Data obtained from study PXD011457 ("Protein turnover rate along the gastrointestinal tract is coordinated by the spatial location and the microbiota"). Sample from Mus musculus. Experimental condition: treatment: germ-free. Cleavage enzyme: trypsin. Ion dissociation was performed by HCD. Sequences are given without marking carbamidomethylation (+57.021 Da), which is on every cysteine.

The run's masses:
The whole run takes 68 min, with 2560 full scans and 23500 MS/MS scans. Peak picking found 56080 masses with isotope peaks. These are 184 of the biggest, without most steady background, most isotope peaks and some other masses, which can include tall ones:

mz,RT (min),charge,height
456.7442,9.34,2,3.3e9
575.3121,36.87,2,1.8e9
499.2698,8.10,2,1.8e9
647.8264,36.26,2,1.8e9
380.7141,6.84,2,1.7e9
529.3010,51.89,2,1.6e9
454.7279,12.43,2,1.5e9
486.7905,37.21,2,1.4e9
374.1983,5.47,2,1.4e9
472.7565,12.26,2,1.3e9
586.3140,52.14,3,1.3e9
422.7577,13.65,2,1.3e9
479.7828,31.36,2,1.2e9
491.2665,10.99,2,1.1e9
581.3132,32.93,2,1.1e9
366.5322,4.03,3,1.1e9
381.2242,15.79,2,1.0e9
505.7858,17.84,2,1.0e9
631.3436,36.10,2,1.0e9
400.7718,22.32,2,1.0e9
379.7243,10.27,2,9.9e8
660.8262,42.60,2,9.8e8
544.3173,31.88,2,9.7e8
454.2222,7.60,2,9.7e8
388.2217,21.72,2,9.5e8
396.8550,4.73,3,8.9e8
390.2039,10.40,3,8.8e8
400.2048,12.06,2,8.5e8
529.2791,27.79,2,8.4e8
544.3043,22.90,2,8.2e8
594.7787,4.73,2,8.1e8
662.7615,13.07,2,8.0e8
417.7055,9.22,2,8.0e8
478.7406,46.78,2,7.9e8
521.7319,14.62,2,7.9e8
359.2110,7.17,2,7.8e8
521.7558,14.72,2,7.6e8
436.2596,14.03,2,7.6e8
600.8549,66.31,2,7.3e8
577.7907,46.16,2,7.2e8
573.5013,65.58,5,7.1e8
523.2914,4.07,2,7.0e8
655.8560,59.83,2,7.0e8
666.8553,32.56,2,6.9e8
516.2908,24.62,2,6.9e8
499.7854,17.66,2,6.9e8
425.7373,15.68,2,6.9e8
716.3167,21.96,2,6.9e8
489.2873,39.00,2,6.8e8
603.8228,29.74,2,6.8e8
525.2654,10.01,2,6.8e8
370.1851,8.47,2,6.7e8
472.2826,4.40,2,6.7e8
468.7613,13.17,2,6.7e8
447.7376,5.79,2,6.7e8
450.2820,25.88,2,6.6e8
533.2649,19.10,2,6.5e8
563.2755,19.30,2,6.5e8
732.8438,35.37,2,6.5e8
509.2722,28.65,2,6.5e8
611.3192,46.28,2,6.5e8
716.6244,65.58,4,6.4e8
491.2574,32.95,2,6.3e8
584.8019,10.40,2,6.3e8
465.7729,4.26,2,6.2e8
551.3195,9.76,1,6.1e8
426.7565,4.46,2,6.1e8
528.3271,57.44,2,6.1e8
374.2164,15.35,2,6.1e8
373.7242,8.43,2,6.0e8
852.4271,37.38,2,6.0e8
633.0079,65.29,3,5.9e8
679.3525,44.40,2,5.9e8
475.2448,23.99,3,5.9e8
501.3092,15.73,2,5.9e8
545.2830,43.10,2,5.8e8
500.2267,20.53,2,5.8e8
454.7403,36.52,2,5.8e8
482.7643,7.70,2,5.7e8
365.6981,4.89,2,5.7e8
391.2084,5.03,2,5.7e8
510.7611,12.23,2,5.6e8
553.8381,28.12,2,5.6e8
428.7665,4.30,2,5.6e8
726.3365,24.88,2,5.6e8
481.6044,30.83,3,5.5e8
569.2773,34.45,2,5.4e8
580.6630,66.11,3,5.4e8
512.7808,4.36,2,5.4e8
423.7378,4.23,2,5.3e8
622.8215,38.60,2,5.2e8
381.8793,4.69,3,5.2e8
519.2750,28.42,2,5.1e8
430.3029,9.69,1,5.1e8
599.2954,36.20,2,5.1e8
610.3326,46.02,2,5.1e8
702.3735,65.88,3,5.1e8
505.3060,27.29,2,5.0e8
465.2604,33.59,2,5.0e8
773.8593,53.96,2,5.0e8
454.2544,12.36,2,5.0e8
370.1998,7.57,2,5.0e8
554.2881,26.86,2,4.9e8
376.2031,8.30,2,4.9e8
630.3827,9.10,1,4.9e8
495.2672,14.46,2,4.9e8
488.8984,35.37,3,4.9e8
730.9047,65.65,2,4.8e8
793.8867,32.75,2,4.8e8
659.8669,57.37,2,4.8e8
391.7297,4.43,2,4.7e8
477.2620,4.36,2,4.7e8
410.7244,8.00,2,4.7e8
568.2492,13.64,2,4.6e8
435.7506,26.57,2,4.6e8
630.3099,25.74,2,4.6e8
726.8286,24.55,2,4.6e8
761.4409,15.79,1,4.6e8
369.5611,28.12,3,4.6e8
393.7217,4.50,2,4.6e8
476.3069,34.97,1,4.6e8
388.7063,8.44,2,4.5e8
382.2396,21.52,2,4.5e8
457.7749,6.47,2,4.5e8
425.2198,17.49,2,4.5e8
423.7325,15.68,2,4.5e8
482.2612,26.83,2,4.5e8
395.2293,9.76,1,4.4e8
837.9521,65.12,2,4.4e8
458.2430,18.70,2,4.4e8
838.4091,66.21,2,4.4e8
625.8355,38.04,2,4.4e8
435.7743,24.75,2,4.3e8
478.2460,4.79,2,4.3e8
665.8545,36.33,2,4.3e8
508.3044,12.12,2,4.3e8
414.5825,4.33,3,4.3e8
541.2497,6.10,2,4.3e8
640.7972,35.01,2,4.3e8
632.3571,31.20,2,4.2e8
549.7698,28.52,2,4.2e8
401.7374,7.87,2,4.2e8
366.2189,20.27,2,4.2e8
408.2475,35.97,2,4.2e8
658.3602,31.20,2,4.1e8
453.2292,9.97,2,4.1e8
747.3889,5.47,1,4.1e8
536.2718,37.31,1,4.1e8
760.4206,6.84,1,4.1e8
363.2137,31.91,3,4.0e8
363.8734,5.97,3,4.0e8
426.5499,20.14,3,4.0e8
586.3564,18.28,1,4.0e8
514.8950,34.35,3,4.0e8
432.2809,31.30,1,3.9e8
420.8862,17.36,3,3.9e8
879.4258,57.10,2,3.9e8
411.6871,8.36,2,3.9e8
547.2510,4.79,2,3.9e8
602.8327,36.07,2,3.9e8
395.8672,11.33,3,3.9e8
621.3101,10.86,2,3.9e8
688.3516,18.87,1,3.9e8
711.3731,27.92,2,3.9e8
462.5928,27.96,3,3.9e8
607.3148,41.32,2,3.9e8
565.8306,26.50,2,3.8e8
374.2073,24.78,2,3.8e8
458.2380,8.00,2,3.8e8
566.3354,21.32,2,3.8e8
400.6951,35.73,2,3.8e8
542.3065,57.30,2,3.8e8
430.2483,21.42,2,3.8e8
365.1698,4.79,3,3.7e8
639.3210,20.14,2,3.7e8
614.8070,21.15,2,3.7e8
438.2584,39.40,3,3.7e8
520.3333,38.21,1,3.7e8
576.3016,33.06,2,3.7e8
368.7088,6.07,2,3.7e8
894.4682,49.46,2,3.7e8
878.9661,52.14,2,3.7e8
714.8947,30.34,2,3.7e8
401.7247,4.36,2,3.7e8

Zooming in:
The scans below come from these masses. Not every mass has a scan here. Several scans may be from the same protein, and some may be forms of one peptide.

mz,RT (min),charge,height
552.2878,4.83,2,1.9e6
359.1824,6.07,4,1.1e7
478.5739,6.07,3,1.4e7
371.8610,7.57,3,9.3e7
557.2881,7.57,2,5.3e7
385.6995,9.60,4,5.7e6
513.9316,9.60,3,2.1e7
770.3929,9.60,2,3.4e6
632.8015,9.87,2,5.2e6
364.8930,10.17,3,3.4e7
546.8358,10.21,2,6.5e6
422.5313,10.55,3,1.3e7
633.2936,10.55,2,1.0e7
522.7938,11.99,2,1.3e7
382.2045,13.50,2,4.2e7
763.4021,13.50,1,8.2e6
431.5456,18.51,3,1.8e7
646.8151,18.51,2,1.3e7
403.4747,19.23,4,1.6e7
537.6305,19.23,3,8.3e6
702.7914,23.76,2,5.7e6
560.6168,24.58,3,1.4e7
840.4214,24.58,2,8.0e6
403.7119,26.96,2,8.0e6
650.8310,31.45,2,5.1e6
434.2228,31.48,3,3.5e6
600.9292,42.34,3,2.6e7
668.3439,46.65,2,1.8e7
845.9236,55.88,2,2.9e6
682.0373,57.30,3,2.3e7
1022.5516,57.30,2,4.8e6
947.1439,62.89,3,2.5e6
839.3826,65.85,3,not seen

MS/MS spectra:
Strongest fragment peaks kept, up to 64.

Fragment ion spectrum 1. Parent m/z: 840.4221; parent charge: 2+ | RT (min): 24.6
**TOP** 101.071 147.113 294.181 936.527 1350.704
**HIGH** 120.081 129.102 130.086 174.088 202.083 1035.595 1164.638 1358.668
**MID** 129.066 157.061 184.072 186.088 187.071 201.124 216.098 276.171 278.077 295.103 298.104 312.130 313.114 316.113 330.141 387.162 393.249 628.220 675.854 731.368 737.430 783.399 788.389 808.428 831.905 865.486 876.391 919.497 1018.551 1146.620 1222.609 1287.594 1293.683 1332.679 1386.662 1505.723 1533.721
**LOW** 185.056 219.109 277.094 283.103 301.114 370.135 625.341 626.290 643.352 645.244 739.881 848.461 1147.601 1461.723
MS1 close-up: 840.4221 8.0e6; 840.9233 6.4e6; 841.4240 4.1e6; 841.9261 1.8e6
Assigned peaks: 101.071 = immonium Q, 120.081 = immonium F, 129.102 = y1-H2O, 130.086 = y1-NH3, 147.113 = y1, 174.088 = a2, 184.072 = b2-H2O, 185.056 = b2-NH3, 186.088 = internal QG, 187.071 = internal GE, 201.124 = internal TV, 202.083 = b2, 216.098 = internal SQ, 276.171 = y2-H2O, 294.181 = y2, 298.104 = internal GEE-H2O, 312.130 = b3-H2O, 313.114 = b3-NH3, 316.113 = internal GEE, 330.141 = b3, 370.135 = b4-NH3, 387.162 = b4, 393.249 = y3, 628.220 = b6-NH3, 645.244 = b6, 675.854 = y12²⁺, 731.368 = y13-NH3²⁺, 737.430 = y6, 739.881 = y13²⁺, 783.399 = y14²⁺, 831.905 = p-NH3²⁺, 848.461 = y7-NH3, 865.486 = y7, 919.497 = y8-NH3, 936.527 = y8, 1035.595 = y9, 1146.620 = y10-H2O, 1147.601 = y10-NH3, 1164.638 = y10, 1287.594 = b12, 1293.683 = y11, 1332.679 = y12-H2O, 1350.704 = y12, 1358.668 = a13, 1386.662 = b13, 1461.723 = y13-NH3, 1533.721 = b14
First choice: NSQGEEVAQRSTVFK
Confidence: firm
From: Lamin-B1 (Lmnb1, P14733)

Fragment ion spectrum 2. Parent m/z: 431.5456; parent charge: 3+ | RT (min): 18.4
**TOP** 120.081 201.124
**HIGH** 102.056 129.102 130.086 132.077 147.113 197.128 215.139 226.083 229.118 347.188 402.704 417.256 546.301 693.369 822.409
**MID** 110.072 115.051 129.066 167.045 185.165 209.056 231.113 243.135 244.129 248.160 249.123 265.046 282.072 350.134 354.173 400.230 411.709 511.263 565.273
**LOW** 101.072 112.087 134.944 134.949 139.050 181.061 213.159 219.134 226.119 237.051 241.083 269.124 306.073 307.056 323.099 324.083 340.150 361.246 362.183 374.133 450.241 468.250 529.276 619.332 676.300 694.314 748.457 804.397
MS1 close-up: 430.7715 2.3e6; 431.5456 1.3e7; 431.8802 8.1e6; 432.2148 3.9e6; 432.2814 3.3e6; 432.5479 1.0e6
Assigned peaks: 101.072 = immonium Q, 102.056 = immonium E, 112.087 = immonium R-NH3, 120.081 = immonium F, 129.102 = y1-H2O, 130.086 = y1-NH3, 147.113 = y1, 226.083 = b2-NH3, 244.129 = y2-NH3, 347.188 = y5²⁺, 400.230 = y3-NH3, 402.704 = y6-H2O²⁺, 411.709 = y6²⁺, 417.256 = y3, 468.250 = y7²⁺, 529.276 = y4-NH3, 546.301 = y4, 693.369 = y5, 804.397 = y6-H2O, 822.409 = y6
First choice: NQDLEFERNK
Confidence: firm
From: Cytoplasmic aconitate hydratase (Aco1, P28271)

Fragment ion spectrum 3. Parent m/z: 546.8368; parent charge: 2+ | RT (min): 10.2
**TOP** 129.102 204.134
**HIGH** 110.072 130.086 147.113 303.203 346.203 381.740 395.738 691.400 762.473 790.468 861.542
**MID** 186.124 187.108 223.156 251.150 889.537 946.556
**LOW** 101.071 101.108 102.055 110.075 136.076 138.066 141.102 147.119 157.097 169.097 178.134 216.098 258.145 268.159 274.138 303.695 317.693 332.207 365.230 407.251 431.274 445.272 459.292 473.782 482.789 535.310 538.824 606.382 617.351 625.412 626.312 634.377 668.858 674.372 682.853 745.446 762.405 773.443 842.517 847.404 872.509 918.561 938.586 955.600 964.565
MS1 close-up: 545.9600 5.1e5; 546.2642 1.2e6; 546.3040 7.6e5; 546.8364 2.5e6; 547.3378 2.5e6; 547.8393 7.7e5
Assigned peaks: 101.071 = immonium Q, 101.108 = immonium K, 110.072 = immonium H, 129.102 = y1-H2O, 130.086 = y1-NH3, 147.113 = y1, 157.097 = internal VG, 186.124 = y2-H2O, 187.108 = y2-NH3, 204.134 = y2, 223.156 = a2, 251.150 = b2, 303.203 = y3, 317.693 = b5²⁺, 346.203 = b6²⁺, 395.738 = b7²⁺, 407.251 = b3, 445.272 = b8²⁺, 459.292 = y5, 473.782 = b9²⁺, 535.310 = b4, 606.382 = a5, 617.351 = b5-NH3, 634.377 = b5, 674.372 = b6-NH3, 691.400 = b6, 762.473 = a7, 773.443 = b7-NH3, 790.468 = b7, 842.517 = y8, 861.542 = a8, 872.509 = b8-NH3, 889.537 = b8, 918.561 = a9, 938.586 = y9-NH3, 946.556 = b9, 955.600 = y9
First choice: HLRQVGVVGK
Confidence: firm
From: Cytoplasmic aconitate hydratase (Aco1, P28271)

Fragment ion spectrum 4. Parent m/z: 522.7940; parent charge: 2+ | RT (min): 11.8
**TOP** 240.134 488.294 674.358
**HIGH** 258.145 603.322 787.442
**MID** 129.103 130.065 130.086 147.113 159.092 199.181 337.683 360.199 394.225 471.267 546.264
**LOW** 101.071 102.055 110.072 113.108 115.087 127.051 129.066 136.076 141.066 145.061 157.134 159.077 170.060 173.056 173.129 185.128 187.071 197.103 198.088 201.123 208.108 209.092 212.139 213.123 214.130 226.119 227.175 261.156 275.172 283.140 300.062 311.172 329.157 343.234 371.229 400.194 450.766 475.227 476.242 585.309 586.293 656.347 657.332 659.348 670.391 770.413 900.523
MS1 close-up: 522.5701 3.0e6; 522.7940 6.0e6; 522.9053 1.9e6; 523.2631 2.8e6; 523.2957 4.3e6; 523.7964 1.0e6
Assigned peaks: 101.071 = immonium Q, 127.051 = b2-H2O, 129.103 = y1-H2O, 130.086 = y1-NH3, 145.061 = b2, 147.113 = y1, 157.134 = internal LA-CO, 159.077 = internal AD-CO, 173.056 = internal DG, 173.129 = internal SL-CO, 185.128 = internal LA, 187.071 = internal AD, 199.181 = internal LL-CO, 201.123 = internal SL, 214.130 = internal GR, 227.175 = internal LL, 240.134 = b3-H2O, 258.145 = b3, 275.172 = y2, 329.157 = internal DGR, 337.683 = y6²⁺, 343.234 = a4, 371.229 = b4, 394.225 = y7²⁺, 400.194 = internal ADGR, 450.766 = y8²⁺, 471.267 = y4-NH3, 488.294 = y4, 585.309 = y5-H2O, 586.293 = y5-NH3, 603.322 = y5, 656.347 = y6-H2O, 657.332 = y6-NH3, 674.358 = y6, 770.413 = b8, 787.442 = y7, 900.523 = y8
First choice: GSLLADGRQK
Confidence: firm
From: Ceruloplasmin (Cp, Q61147)

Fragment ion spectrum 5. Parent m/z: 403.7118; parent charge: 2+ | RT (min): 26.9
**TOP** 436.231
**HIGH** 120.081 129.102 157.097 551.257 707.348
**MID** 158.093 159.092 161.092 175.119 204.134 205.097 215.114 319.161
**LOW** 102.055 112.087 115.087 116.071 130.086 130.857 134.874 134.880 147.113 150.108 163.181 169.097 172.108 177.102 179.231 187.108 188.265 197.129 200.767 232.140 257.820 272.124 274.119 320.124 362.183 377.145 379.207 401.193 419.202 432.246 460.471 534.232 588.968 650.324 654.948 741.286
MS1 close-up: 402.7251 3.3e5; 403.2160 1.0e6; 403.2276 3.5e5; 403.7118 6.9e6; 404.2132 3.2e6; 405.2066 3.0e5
Assigned peaks: no ion series assigned
First choice: unassigned

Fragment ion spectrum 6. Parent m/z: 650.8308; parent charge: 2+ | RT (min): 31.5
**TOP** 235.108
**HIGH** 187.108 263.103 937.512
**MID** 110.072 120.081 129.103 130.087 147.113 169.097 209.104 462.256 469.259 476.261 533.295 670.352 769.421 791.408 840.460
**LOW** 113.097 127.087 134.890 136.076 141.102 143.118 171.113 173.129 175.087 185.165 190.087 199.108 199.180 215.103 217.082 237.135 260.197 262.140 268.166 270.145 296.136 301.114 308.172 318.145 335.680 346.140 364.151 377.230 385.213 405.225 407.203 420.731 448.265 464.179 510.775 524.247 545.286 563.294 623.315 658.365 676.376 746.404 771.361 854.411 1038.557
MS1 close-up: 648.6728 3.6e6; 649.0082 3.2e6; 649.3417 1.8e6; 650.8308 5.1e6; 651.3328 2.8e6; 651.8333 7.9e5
Assigned peaks: 110.072 = immonium H, 120.081 = immonium F, 129.103 = y1-H2O, 130.087 = y1-NH3, 141.102 = internal PA-CO, 143.118 = internal AV-CO, 147.113 = y1, 169.097 = internal PA, 171.113 = internal AV, 199.108 = internal TP, 209.104 = internal HA, 235.108 = a2, 237.135 = internal VH, 262.140 = y2, 263.103 = b2, 268.166 = internal PAV, 270.145 = internal TPA, 296.136 = internal HAS, 308.172 = internal AVH, 335.680 = y6²⁺, 346.140 = b3-H2O, 364.151 = b3, 385.213 = y7²⁺, 405.225 = internal PAVH, 420.731 = y8²⁺, 462.256 = y4, 469.259 = y9²⁺, 476.261 = internal PAVHA, 510.775 = y10-H2O²⁺, 533.295 = y5, 563.294 = internal PAVHAS, 670.352 = y6, 769.421 = y7, 840.460 = y8, 937.512 = y9, 1038.557 = y10
First choice: DFTPAVHASLDK
Confidence: firm
From: Alpha globin 1 (Hba-a1, Q91VB8)

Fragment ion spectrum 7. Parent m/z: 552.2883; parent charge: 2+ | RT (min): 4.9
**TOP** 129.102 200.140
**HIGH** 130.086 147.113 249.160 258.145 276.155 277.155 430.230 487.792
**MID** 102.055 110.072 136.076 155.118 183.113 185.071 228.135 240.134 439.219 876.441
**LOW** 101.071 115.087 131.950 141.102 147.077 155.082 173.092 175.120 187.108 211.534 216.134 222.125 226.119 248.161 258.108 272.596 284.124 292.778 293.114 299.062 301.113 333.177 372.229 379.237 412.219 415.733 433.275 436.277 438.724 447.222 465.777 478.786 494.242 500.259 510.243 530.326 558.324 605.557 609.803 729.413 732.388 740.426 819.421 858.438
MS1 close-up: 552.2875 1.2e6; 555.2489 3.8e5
Assigned peaks: 102.055 = immonium E, 129.102 = y1-H2O, 130.086 = y1-NH3, 147.113 = y1, 155.082 = internal PG, 200.140 = a2, 216.134 = internal SK, 228.135 = b2, 258.145 = y2-H2O, 276.155 = y2, 284.124 = internal PGE, 333.177 = y3, 412.219 = y4-H2O, 430.230 = y4, 438.724 = y9²⁺, 558.324 = y5, 732.388 = y7, 819.421 = y8, 858.438 = y9-H2O, 876.441 = y9
First choice: NIGSSSKPGEK
Confidence: firm
From: Calpastatin (Cast, P51125)

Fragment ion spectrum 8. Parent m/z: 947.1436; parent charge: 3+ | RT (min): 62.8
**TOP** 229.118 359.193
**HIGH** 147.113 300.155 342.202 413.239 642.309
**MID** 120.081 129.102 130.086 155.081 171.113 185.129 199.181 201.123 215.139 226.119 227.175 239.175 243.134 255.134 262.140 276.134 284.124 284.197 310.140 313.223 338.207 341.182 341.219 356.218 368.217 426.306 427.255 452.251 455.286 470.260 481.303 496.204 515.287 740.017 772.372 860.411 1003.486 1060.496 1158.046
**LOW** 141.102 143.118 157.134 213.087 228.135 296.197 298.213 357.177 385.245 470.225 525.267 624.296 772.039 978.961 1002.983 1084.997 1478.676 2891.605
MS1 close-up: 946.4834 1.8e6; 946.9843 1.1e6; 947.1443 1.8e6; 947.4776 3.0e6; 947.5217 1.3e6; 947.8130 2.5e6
Assigned peaks: 120.081 = immonium F, 129.102 = y1-H2O, 130.086 = y1-NH3, 147.113 = y1, 155.081 = internal PG, 157.134 = internal LA-CO, 185.129 = internal LA, 199.181 = internal IL-CO, 201.123 = a2, 213.087 = internal PN(deam), 215.139 = internal IT, 227.175 = internal IL, 229.118 = b2, 243.134 = internal EI, 262.140 = y2, 284.124 = internal PGE, 298.213 = internal ILA, 310.140 = internal PPN(deam), 338.207 = internal EIL-H2O, 341.182 = y3-H2O, 342.202 = b3, 356.218 = internal EIL, 359.193 = y3, 427.255 = internal EILA, 455.286 = b4, 470.225 = y4-H2O, 496.204 = internal PGEPD, 624.296 = y6-H2O, 642.309 = y6, 860.411 = y8, 1002.983 = y19²⁺, 1060.496 = y20²⁺
First choice: VEILAPPN(deam)GSVPGDRITFDAFPGEPDK
Confidence: tentative
From: Aminoacyl tRNA synthase complex-interacting multifunctional protein 1 (Aimp1, P31230), if the peptide is right

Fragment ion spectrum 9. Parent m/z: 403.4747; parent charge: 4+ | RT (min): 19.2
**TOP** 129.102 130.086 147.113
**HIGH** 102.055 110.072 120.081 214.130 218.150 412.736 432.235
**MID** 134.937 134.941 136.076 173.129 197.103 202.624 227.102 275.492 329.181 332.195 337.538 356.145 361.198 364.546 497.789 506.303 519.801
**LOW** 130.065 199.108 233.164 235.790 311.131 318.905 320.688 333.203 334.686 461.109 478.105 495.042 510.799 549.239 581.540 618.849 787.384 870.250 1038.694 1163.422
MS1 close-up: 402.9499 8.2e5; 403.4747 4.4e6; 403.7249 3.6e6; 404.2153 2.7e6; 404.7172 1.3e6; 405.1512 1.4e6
Assigned peaks: 102.055 = immonium E, 110.072 = immonium H, 120.081 = immonium F, 129.102 = y1-H2O, 130.086 = y1-NH3, 147.113 = y1, 197.103 = b2-NH3, 199.108 = internal TP, 214.130 = b2, 218.150 = y2, 227.102 = internal PE, 275.492 = b7³⁺, 329.181 = y3-H2O, 333.203 = a3, 334.686 = b6²⁺, 356.145 = internal PEE, 361.198 = b3, 412.736 = b7²⁺, 432.235 = b4, 510.799 = b9-H2O²⁺, 519.801 = b9²⁺
First choice: GRFAVHRITPEEAK
Confidence: firm
From: Small ribosomal subunit protein eS4 (Rps4x, P62702)

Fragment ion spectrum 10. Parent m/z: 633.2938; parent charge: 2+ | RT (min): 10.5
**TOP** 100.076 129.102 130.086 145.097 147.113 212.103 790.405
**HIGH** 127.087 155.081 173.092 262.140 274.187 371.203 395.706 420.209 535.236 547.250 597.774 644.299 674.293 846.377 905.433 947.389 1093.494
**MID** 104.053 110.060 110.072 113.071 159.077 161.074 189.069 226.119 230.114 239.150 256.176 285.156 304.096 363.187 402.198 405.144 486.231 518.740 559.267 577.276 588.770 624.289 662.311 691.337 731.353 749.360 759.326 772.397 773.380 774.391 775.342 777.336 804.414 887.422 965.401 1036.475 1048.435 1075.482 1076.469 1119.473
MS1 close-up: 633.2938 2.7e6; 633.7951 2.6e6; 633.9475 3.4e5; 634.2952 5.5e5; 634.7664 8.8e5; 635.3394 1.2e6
Assigned peaks: 104.053 = immonium M, 129.102 = y1-H2O, 130.086 = y1-NH3, 145.097 = a2, 147.113 = y1, 155.081 = b2-H2O, 159.077 = internal TG, 161.074 = internal GM-CO, 173.092 = b2, 189.069 = internal GM, 212.103 = b3-H2O, 230.114 = b3, 256.176 = internal VR, 262.140 = y2, 304.096 = internal GMD, 363.187 = y3, 371.203 = internal DVR, 395.706 = y7²⁺, 402.198 = y4-H2O, 405.144 = internal TGMD, 420.209 = y4, 486.231 = internal DVRN(deam), 518.740 = y9²⁺, 535.236 = y5, 547.250 = y10²⁺, 588.770 = y11-H2O²⁺, 597.774 = y11²⁺, 624.289 = p-H2O²⁺, 691.337 = y6, 731.353 = b7, 772.397 = y7-H2O, 773.380 = y7-NH3, 790.405 = y7, 846.377 = b8, 887.422 = y8-H2O, 905.433 = y8, 1036.475 = y9, 1075.482 = y10-H2O, 1076.469 = y10-NH3, 1093.494 = y10, 1119.473 = b11
First choice: ATGMDVRN(deam)GTDK
Confidence: firm
From: Caspase-7 (Casp7, P97864)

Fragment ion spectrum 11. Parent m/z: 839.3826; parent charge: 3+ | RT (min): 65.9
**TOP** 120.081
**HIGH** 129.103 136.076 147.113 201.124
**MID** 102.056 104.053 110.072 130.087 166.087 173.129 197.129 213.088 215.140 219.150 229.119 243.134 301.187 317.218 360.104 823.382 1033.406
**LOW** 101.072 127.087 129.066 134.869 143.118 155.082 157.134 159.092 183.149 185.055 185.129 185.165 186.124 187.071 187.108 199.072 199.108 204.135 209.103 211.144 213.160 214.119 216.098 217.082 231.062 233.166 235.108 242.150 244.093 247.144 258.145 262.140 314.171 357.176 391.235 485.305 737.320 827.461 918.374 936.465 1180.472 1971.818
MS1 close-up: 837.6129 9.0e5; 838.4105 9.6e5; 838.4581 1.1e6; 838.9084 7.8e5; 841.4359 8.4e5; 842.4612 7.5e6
Assigned peaks: 102.056 = immonium E, 120.081 = immonium F, 129.103 = y1-H2O, 130.087 = y1-NH3, 147.113 = y1, 185.055 = b2-H2O, 317.218 = y3, 360.104 = internal EDD, 823.382 = y7, 918.374 = b8, 936.465 = y8, 1033.406 = b9, 1180.472 = b10
First choice: DSVRDSEEDFLTDAIFEDDGIK
Confidence: good
From: Caspase-1 (Casp1, P29452)

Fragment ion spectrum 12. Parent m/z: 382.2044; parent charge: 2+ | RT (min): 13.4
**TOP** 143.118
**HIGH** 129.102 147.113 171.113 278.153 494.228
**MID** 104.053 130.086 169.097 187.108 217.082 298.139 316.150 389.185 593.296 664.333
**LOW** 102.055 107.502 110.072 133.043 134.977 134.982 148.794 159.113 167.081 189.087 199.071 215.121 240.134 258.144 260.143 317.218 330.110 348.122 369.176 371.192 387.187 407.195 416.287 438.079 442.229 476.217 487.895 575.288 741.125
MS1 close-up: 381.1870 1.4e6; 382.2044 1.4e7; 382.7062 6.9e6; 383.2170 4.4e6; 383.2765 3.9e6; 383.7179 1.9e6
Assigned peaks: 102.055 = immonium E, 104.053 = immonium M, 129.102 = y1-H2O, 130.086 = y1-NH3, 143.118 = a2, 147.113 = y1, 159.113 = internal VS-CO, 169.097 = internal VS-H2O, 171.113 = b2, 187.108 = internal VS, 189.087 = internal SE-CO, 199.071 = internal SE-H2O, 217.082 = internal SE, 240.134 = internal AVS-H2O, 258.144 = internal AVS, 260.143 = y2-H2O, 278.153 = y2, 298.139 = internal VSE-H2O, 316.150 = internal VSE, 330.110 = internal SEM-H2O, 348.122 = internal SEM, 387.187 = internal AVSE, 389.185 = y3-H2O, 407.195 = y3, 476.217 = y4-H2O, 494.228 = y4, 575.288 = y5-H2O, 593.296 = y5, 664.333 = y6
First choice: VAVSEMK
Confidence: firm
From: Cytoplasmic aconitate hydratase (Aco1, P28271)

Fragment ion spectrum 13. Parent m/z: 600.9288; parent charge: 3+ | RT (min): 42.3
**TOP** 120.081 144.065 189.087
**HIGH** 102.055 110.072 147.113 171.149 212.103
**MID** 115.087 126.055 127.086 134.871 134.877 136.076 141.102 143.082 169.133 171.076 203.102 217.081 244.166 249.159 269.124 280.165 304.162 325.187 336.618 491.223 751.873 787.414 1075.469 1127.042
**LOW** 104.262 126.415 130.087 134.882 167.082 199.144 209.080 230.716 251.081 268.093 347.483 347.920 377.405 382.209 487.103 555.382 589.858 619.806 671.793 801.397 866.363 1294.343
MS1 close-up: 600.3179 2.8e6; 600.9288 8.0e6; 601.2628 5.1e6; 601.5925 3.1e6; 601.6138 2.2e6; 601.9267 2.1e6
Assigned peaks: 102.055 = immonium E, 130.087 = y1-NH3, 147.113 = y1, 171.076 = b2-H2O, 189.087 = b2, 203.102 = y3²⁺, 866.363 = y8
First choice: TSTESRGTDTESSGEEK
Confidence: tentative
From: DDB1- and CUL4-associated factor 8 (Dcaf8, Q8N7N5), if the peptide is right

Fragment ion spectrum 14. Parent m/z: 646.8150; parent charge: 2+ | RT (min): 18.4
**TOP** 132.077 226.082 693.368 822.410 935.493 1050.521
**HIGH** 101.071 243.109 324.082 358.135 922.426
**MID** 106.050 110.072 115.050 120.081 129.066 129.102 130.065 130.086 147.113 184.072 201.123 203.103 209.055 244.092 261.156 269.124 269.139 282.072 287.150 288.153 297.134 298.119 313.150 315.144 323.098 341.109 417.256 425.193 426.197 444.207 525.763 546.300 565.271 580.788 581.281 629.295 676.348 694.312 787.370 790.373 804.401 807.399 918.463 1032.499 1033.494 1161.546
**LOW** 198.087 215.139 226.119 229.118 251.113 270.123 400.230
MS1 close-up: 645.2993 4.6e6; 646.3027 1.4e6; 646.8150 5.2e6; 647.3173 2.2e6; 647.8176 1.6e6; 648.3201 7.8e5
The same neutral mass as scan 2, in a different charge state and at about the same time. Shared peaks include that scan's y1, y3, y4, y5 and y6.
Assigned peaks: 101.071 = immonium Q, 120.081 = immonium F, 129.102 = y1-H2O, 130.086 = y1-NH3, 147.113 = y1, 201.123 = internal DL-CO, 226.082 = b2-NH3, 229.118 = internal DL, 243.109 = b2, 244.092 = internal QD, 261.156 = y2, 341.109 = b3-NH3, 358.135 = b3, 400.230 = y3-NH3, 417.256 = y3, 525.763 = y8²⁺, 546.300 = y4, 580.788 = y9-H2O²⁺, 581.281 = y9-NH3²⁺, 693.368 = y5, 804.401 = y6-H2O, 822.410 = y6, 918.463 = y7-NH3, 935.493 = y7, 1033.494 = y8-NH3, 1050.521 = y8, 1161.546 = y9-NH3
First choice: NQDLEFERNK
Confidence: firm
From: Cytoplasmic aconitate hydratase (Aco1, P28271)

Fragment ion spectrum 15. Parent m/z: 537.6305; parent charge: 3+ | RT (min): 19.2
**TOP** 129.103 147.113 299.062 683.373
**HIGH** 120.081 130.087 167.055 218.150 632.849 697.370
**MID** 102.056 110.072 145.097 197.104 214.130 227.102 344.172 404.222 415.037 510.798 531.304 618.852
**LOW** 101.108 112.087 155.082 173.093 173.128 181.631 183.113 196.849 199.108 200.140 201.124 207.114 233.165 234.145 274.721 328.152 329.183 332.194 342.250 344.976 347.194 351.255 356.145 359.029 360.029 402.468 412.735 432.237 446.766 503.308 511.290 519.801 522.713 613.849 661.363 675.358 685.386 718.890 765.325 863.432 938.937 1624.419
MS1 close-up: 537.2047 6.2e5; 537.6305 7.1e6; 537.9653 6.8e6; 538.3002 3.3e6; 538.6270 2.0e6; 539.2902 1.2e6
The same neutral mass as scan 9, at another charge and at about the same time. Shared peaks include that scan's b2, b4, b7²⁺, b9²⁺, y1 and y2.
Assigned peaks: 101.108 = immonium K, 102.056 = immonium E, 110.072 = immonium H, 112.087 = immonium R-NH3, 120.081 = immonium F, 129.103 = y1-H2O, 130.087 = y1-NH3, 147.113 = y1, 197.104 = b2-NH3, 199.108 = internal TP, 200.140 = y2-H2O, 201.124 = y2-NH3, 214.130 = b2, 218.150 = y2, 227.102 = internal PE, 328.152 = internal TPE, 329.183 = y3-H2O, 344.172 = b3-NH3, 347.194 = y3, 356.145 = internal PEE, 404.222 = b7-NH3²⁺, 412.735 = b7²⁺, 432.237 = b4, 503.308 = a5, 510.798 = b9-H2O²⁺, 511.290 = b9-NH3²⁺, 519.801 = b9²⁺, 531.304 = b5, 632.849 = b11²⁺, 697.370 = b12²⁺
First choice: GRFAVHRITPEEAK
Confidence: firm
From: Small ribosomal subunit protein eS4 (Rps4x, P62702)

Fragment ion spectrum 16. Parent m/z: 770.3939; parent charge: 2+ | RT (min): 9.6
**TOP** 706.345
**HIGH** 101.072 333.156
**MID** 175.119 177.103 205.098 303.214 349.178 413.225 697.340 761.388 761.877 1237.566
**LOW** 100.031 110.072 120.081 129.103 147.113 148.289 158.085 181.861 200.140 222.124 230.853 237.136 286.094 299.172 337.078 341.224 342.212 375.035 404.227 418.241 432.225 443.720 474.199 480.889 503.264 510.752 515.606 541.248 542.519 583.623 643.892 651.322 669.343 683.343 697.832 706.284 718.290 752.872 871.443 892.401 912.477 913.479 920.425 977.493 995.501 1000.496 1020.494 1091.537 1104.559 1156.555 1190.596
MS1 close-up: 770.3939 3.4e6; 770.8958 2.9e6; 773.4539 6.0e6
Assigned peaks: 101.072 = immonium Q, 110.072 = immonium H, 120.081 = immonium F, 129.103 = y1-H2O, 147.113 = y1, 177.103 = a2, 205.098 = b2, 299.172 = internal QVA, 303.214 = y2, 333.156 = b3, 404.227 = a4, 413.225 = y6²⁺, 418.241 = y3, 432.225 = b4, 503.264 = b5, 510.752 = y8-NH3²⁺, 669.343 = y5, 697.340 = b12²⁺, 761.388 = p-H2O²⁺, 761.877 = p-NH3²⁺, 871.443 = b8, 1020.494 = y8-NH3, 1091.537 = y9-NH3, 1190.596 = y10-NH3, 1237.566 = b11
First choice: GFQVAPDRHNDRK
Confidence: firm
From: Cytoplasmic aconitate hydratase (Aco1, P28271)

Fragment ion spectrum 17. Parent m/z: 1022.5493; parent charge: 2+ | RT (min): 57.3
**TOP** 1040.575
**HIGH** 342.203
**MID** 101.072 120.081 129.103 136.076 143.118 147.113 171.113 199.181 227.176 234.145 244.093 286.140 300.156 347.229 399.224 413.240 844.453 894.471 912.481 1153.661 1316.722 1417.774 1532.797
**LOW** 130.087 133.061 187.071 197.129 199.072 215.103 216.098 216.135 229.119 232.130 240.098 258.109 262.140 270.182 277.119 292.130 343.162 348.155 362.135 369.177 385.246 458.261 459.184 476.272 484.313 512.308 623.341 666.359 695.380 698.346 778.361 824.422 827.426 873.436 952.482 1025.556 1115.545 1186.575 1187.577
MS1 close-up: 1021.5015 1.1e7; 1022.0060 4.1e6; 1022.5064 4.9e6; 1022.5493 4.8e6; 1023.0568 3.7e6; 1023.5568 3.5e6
Assigned peaks: 129.103 = y1-H2O, 130.087 = y1-NH3, 136.076 = immonium Y, 143.118 = internal AV-CO, 147.113 = y1, 171.113 = internal AV, 187.071 = internal DA, 197.129 = internal PV, 199.181 = a2, 215.103 = internal VD, 227.176 = b2, 229.119 = internal LD, 262.140 = y2, 286.140 = internal DAV, 300.156 = internal LDA, 342.203 = b3, 385.246 = a4, 399.224 = internal LDAV, 413.240 = b4, 484.313 = a5, 512.308 = b5, 666.359 = internal PVPTRD, 698.346 = internal PTRDLD, 827.426 = y7-NH3, 844.453 = y7, 873.436 = b8-H2O, 1040.575 = y9, 1153.661 = y10, 1316.722 = y11, 1417.774 = y12, 1532.797 = y13
First choice: LLDAVDTYIPVPTRDLDK
Confidence: firm
From: Elongation factor Tu, mitochondrial (Tufm, Q8BFR5)

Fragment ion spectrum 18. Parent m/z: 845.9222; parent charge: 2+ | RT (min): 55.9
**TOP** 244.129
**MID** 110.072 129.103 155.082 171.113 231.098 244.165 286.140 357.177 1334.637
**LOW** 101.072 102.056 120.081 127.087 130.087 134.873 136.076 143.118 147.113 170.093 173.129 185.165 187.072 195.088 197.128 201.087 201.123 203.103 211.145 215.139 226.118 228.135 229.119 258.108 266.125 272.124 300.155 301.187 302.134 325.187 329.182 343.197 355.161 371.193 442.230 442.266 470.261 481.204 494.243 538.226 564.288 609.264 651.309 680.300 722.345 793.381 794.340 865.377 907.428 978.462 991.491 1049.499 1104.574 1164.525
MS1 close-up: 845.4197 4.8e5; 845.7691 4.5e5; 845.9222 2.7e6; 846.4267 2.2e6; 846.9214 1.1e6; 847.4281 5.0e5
Assigned peaks: 110.072 = immonium H, 127.087 = internal PG-CO, 143.118 = a2, 155.082 = internal PG, 171.113 = b2, 187.072 = internal AD, 195.088 = internal GH, 201.123 = internal LD-CO, 211.145 = internal LP, 226.118 = y3-H2O, 229.119 = internal LD, 244.129 = y3, 258.108 = internal ADA, 266.125 = internal AGH, 286.140 = b3, 300.155 = internal DAL, 329.182 = a4, 357.177 = b4, 371.193 = internal ADAL, 442.266 = a5, 470.261 = b5, 481.204 = internal HLDD, 991.491 = b11, 1104.574 = b12, 1334.637 = b14
First choice: VADALANAAGHLDDLPGA
Confidence: good
From: Alpha globin 1 (Hba-a1, Q91VB8)

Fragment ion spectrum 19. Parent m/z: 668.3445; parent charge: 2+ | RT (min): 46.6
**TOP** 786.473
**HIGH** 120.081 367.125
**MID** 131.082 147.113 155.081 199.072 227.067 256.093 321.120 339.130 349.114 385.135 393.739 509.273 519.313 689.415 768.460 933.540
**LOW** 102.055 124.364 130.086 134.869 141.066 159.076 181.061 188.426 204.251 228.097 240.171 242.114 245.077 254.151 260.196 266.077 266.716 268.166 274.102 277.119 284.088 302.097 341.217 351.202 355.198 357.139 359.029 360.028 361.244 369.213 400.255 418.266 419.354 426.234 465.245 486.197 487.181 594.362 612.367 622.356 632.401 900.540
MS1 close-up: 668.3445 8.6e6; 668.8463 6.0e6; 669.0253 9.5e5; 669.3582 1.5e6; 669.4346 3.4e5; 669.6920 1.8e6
Assigned peaks: 102.055 = a1, 120.081 = immonium F, 130.086 = y1-NH3, 131.082 = internal GT-CO, 141.066 = internal GT-H2O, 147.113 = y1, 155.081 = internal PG, 159.076 = internal GT, 227.067 = b2-H2O, 245.077 = b2, 260.196 = y2, 268.166 = internal PGL, 274.102 = a3, 284.088 = b3-H2O, 302.097 = b3, 361.244 = y3, 369.213 = internal PGLT, 385.135 = b4-H2O, 393.739 = y8²⁺, 400.255 = y4-H2O, 418.266 = y4, 426.234 = internal PGLTG, 519.313 = y5, 632.401 = y6, 689.415 = y7, 768.460 = y8-H2O, 786.473 = y8, 933.540 = y9
First choice: EDGTFPGLTGTLK
Confidence: firm
From: Caspase-1 (Casp1, P29452)

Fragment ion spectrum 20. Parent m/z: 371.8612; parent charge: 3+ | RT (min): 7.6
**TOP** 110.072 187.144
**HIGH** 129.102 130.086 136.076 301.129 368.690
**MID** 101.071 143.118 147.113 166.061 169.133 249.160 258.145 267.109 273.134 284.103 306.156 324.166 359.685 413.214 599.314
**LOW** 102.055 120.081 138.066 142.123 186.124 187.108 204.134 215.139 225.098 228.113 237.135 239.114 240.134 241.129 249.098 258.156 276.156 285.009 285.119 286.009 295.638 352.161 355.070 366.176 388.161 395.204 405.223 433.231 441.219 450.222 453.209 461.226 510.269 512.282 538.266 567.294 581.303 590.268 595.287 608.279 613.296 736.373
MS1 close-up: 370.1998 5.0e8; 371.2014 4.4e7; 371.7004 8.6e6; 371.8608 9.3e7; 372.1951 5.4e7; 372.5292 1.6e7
Assigned peaks: 102.055 = immonium E, 110.072 = immonium H, 129.102 = y1-H2O, 130.086 = y1-NH3, 136.076 = immonium Y, 147.113 = y1, 187.108 = internal SV, 187.144 = a2, 215.139 = b2, 225.098 = internal HS, 237.135 = internal VH, 239.114 = internal HE-CO, 249.098 = internal HE-H2O, 258.145 = y2-H2O, 267.109 = internal HE, 273.134 = internal YH-CO, 276.156 = y2, 301.129 = internal YH, 306.156 = internal HSV-H2O, 324.166 = internal HSV, 359.685 = y6-H2O²⁺, 366.176 = internal VHE, 368.690 = y6²⁺, 388.161 = internal YHS, 395.204 = y3-H2O, 413.214 = y3, 441.219 = y7-H2O²⁺, 450.222 = y7²⁺, 453.209 = internal SVHE, 461.226 = internal HSVH, 512.282 = y4, 581.303 = y5-H2O, 599.314 = y5, 736.373 = y6
First choice: TLYHSVHEK
Confidence: firm
From: Persulfide dioxygenase ETHE1, mitochondrial (Ethe1, Q9DCM0)

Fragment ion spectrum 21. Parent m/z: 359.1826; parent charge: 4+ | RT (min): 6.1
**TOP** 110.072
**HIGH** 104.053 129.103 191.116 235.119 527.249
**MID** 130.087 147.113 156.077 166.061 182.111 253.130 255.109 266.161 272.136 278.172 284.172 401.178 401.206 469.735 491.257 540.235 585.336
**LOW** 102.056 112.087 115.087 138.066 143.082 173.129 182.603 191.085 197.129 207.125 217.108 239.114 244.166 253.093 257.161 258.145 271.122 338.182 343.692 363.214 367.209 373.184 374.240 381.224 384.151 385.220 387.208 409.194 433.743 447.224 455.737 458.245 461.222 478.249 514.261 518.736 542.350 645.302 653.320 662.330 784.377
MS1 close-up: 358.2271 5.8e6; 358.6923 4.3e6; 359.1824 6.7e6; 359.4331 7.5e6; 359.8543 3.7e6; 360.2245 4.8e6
Assigned peaks: 102.056 = immonium E, 104.053 = immonium M, 110.072 = immonium H, 112.087 = immonium R-NH3, 129.103 = y1-H2O, 130.087 = y1-NH3, 147.113 = y1, 182.603 = y3-NH3²⁺, 191.116 = y3²⁺, 207.125 = internal PH-CO, 235.119 = internal PH, 253.093 = internal HD, 255.109 = b2-NH3, 266.161 = y2-H2O, 272.136 = b2, 284.172 = y2, 363.214 = y3-H2O, 373.184 = a3, 381.224 = y3, 384.151 = b3-NH3, 401.178 = b3, 401.206 = b6²⁺, 409.194 = internal RHD, 461.222 = b7-NH3²⁺, 469.735 = b7²⁺, 514.261 = b4, 518.736 = b8-NH3²⁺, 527.249 = b8²⁺, 540.235 = internal MRHD, 645.302 = b5, 784.377 = b6-NH3
First choice: DREIMRHDPHK
Confidence: firm
From: NADH dehydrogenase [ubiquinone] flavoprotein 1, mitochondrial (Ndufv1, Q91YT0)

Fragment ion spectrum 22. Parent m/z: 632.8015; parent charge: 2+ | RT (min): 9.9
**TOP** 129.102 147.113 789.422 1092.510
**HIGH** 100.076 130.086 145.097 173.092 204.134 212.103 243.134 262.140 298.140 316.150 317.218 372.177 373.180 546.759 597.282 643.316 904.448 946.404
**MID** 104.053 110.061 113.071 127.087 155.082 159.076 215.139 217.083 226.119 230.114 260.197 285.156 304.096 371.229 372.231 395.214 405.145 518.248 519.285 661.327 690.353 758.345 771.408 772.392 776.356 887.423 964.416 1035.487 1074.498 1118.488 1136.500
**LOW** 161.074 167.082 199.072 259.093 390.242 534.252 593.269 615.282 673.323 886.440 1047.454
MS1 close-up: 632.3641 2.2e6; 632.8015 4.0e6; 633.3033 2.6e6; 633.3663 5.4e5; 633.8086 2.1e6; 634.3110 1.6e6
Against scan 10, this peptide measures about 0.98 Da lighter. The peaks in common include that scan's b2, b3, y1 and y2. Moved by the same mass, divided by the ion's charge: that scan's b11 to 1118.488, y5 to 534.252, y6 to 690.353, y7 to 789.422, y7²⁺ to 395.214.
Assigned peaks: 104.053 = immonium M, 129.102 = y1-H2O, 130.086 = y1-NH3, 145.097 = a2, 147.113 = y1, 155.082 = b2-H2O, 159.076 = internal TG, 173.092 = b2, 199.072 = internal TD-H2O, 212.103 = b3-H2O, 217.083 = internal TD, 230.114 = b3, 262.140 = y2, 304.096 = internal GMD, 395.214 = y7²⁺, 405.145 = internal TGMD, 518.248 = y9²⁺, 534.252 = y5, 546.759 = y10²⁺, 597.282 = y11²⁺, 673.323 = y6-NH3, 690.353 = y6, 771.408 = y7-H2O, 772.392 = y7-NH3, 789.422 = y7, 886.440 = y8-H2O, 887.423 = y8-NH3, 904.448 = y8, 1035.487 = y9, 1074.498 = y10-H2O, 1092.510 = y10, 1118.488 = b11
First choice: ATGMDVRNGTDK
Confidence: firm
From: Caspase-7 (Casp7, P97864)

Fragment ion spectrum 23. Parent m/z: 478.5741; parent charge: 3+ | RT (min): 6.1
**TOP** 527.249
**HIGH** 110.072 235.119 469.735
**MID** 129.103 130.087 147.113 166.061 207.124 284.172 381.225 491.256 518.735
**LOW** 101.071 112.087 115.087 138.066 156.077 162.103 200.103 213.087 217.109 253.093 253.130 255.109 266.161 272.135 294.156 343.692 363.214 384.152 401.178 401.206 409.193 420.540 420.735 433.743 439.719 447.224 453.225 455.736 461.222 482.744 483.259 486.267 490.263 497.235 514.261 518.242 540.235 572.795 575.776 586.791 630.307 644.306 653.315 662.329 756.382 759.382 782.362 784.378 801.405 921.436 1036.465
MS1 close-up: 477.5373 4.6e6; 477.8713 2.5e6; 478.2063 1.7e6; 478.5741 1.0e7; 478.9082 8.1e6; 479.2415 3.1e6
The same neutral mass as scan 21, in a different charge state and at about the same time. Recurring here: scan 21's b3, b4, b6²⁺, b7²⁺, b8²⁺, y1, y2 and y3.
Assigned peaks: 110.072 = immonium H, 112.087 = immonium R-NH3, 129.103 = y1-H2O, 130.087 = y1-NH3, 147.113 = y1, 207.124 = internal PH-CO, 213.087 = internal DP, 235.119 = internal PH, 253.093 = internal HD, 255.109 = b2-NH3, 266.161 = y2-H2O, 272.135 = b2, 284.172 = y2, 363.214 = y3-H2O, 381.225 = y3, 384.152 = b3-NH3, 401.178 = b3, 401.206 = b6²⁺, 409.193 = internal RHD, 461.222 = b7-NH3²⁺, 469.735 = b7²⁺, 486.267 = a4, 497.235 = b4-NH3, 514.261 = b4, 518.242 = b8-H2O²⁺, 518.735 = b8-NH3²⁺, 527.249 = b8²⁺, 540.235 = internal MRHD, 575.776 = b9²⁺, 644.306 = b10²⁺, 784.378 = b6-NH3, 801.405 = b6, 921.436 = b7-NH3, 1036.465 = b8-NH3
First choice: DREIMRHDPHK
Confidence: firm
From: NADH dehydrogenase [ubiquinone] flavoprotein 1, mitochondrial (Ndufv1, Q91YT0)

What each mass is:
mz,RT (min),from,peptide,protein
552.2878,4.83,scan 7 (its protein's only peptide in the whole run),NIGSSSKPGEK,Cast (rests on one peptide)
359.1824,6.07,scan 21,DREIMRHDPHK,Ndufv1
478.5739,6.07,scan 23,DREIMRHDPHK,Ndufv1
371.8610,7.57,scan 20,TLYHSVHEK,Ethe1
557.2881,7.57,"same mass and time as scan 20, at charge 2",TLYHSVHEK,Ethe1
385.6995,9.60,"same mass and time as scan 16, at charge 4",GFQVAPDRHNDRK,Aco1
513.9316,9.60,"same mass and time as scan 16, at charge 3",GFQVAPDRHNDRK,Aco1
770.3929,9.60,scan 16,GFQVAPDRHNDRK,Aco1
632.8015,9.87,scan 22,ATGMDVRNGTDK,Casp7
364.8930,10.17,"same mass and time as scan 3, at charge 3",HLRQVGVVGK,Aco1
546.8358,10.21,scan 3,HLRQVGVVGK,Aco1
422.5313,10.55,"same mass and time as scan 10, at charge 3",ATGMDVRN(deam)GTDK,Casp7
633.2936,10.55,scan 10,ATGMDVRN(deam)GTDK,Casp7
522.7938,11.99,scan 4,GSLLADGRQK,Cp
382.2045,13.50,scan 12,VAVSEMK,Aco1
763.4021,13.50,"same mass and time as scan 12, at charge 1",VAVSEMK,Aco1
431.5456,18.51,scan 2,NQDLEFERNK,Aco1
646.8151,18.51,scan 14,NQDLEFERNK,Aco1
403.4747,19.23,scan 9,GRFAVHRITPEEAK,Rps4x
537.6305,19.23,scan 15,GRFAVHRITPEEAK,Rps4x
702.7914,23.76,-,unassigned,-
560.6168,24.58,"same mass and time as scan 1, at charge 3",NSQGEEVAQRSTVFK,Lmnb1
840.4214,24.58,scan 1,NSQGEEVAQRSTVFK,Lmnb1
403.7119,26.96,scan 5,unassigned,-
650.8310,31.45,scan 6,DFTPAVHASLDK,Hba-a1
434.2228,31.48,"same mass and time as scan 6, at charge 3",DFTPAVHASLDK,Hba-a1
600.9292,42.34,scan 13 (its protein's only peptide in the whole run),TSTESRGTDTESSGEEK (only a guess),"Dcaf8, if the peptide is right (rests on one peptide)"
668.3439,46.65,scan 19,EDGTFPGLTGTLK,Casp1
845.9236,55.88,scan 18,VADALANAAGHLDDLPGA,Hba-a1
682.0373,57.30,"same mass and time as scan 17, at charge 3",LLDAVDTYIPVPTRDLDK,Tufm
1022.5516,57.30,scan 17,LLDAVDTYIPVPTRDLDK,Tufm
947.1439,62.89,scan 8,VEILAPPN(deam)GSVPGDRITFDAFPGEPDK (only a guess),"Aimp1, if the peptide is right"
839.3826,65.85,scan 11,DSVRDSEEDFLTDAIFEDDGIK,Casp1

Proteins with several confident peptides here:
- Scans 2, 3, 12, 14 and 16: 4 peptides of Cytoplasmic aconitate hydratase (Aco1, P28271). These scans cover residues 142-151, 267-276, 380-386 and 401-413 of its 889 residues.
- Scans 6 and 18: 2 peptides of Alpha globin 1 (Hba-a1, Q91VB8). These scans cover residues 63-80 and 117-128 of its 142 residues.
- Scans 11 and 19: 2 peptides of Caspase-1 (Casp1, P29452). These scans cover residues 121-133 and 296-317 of its 402 residues.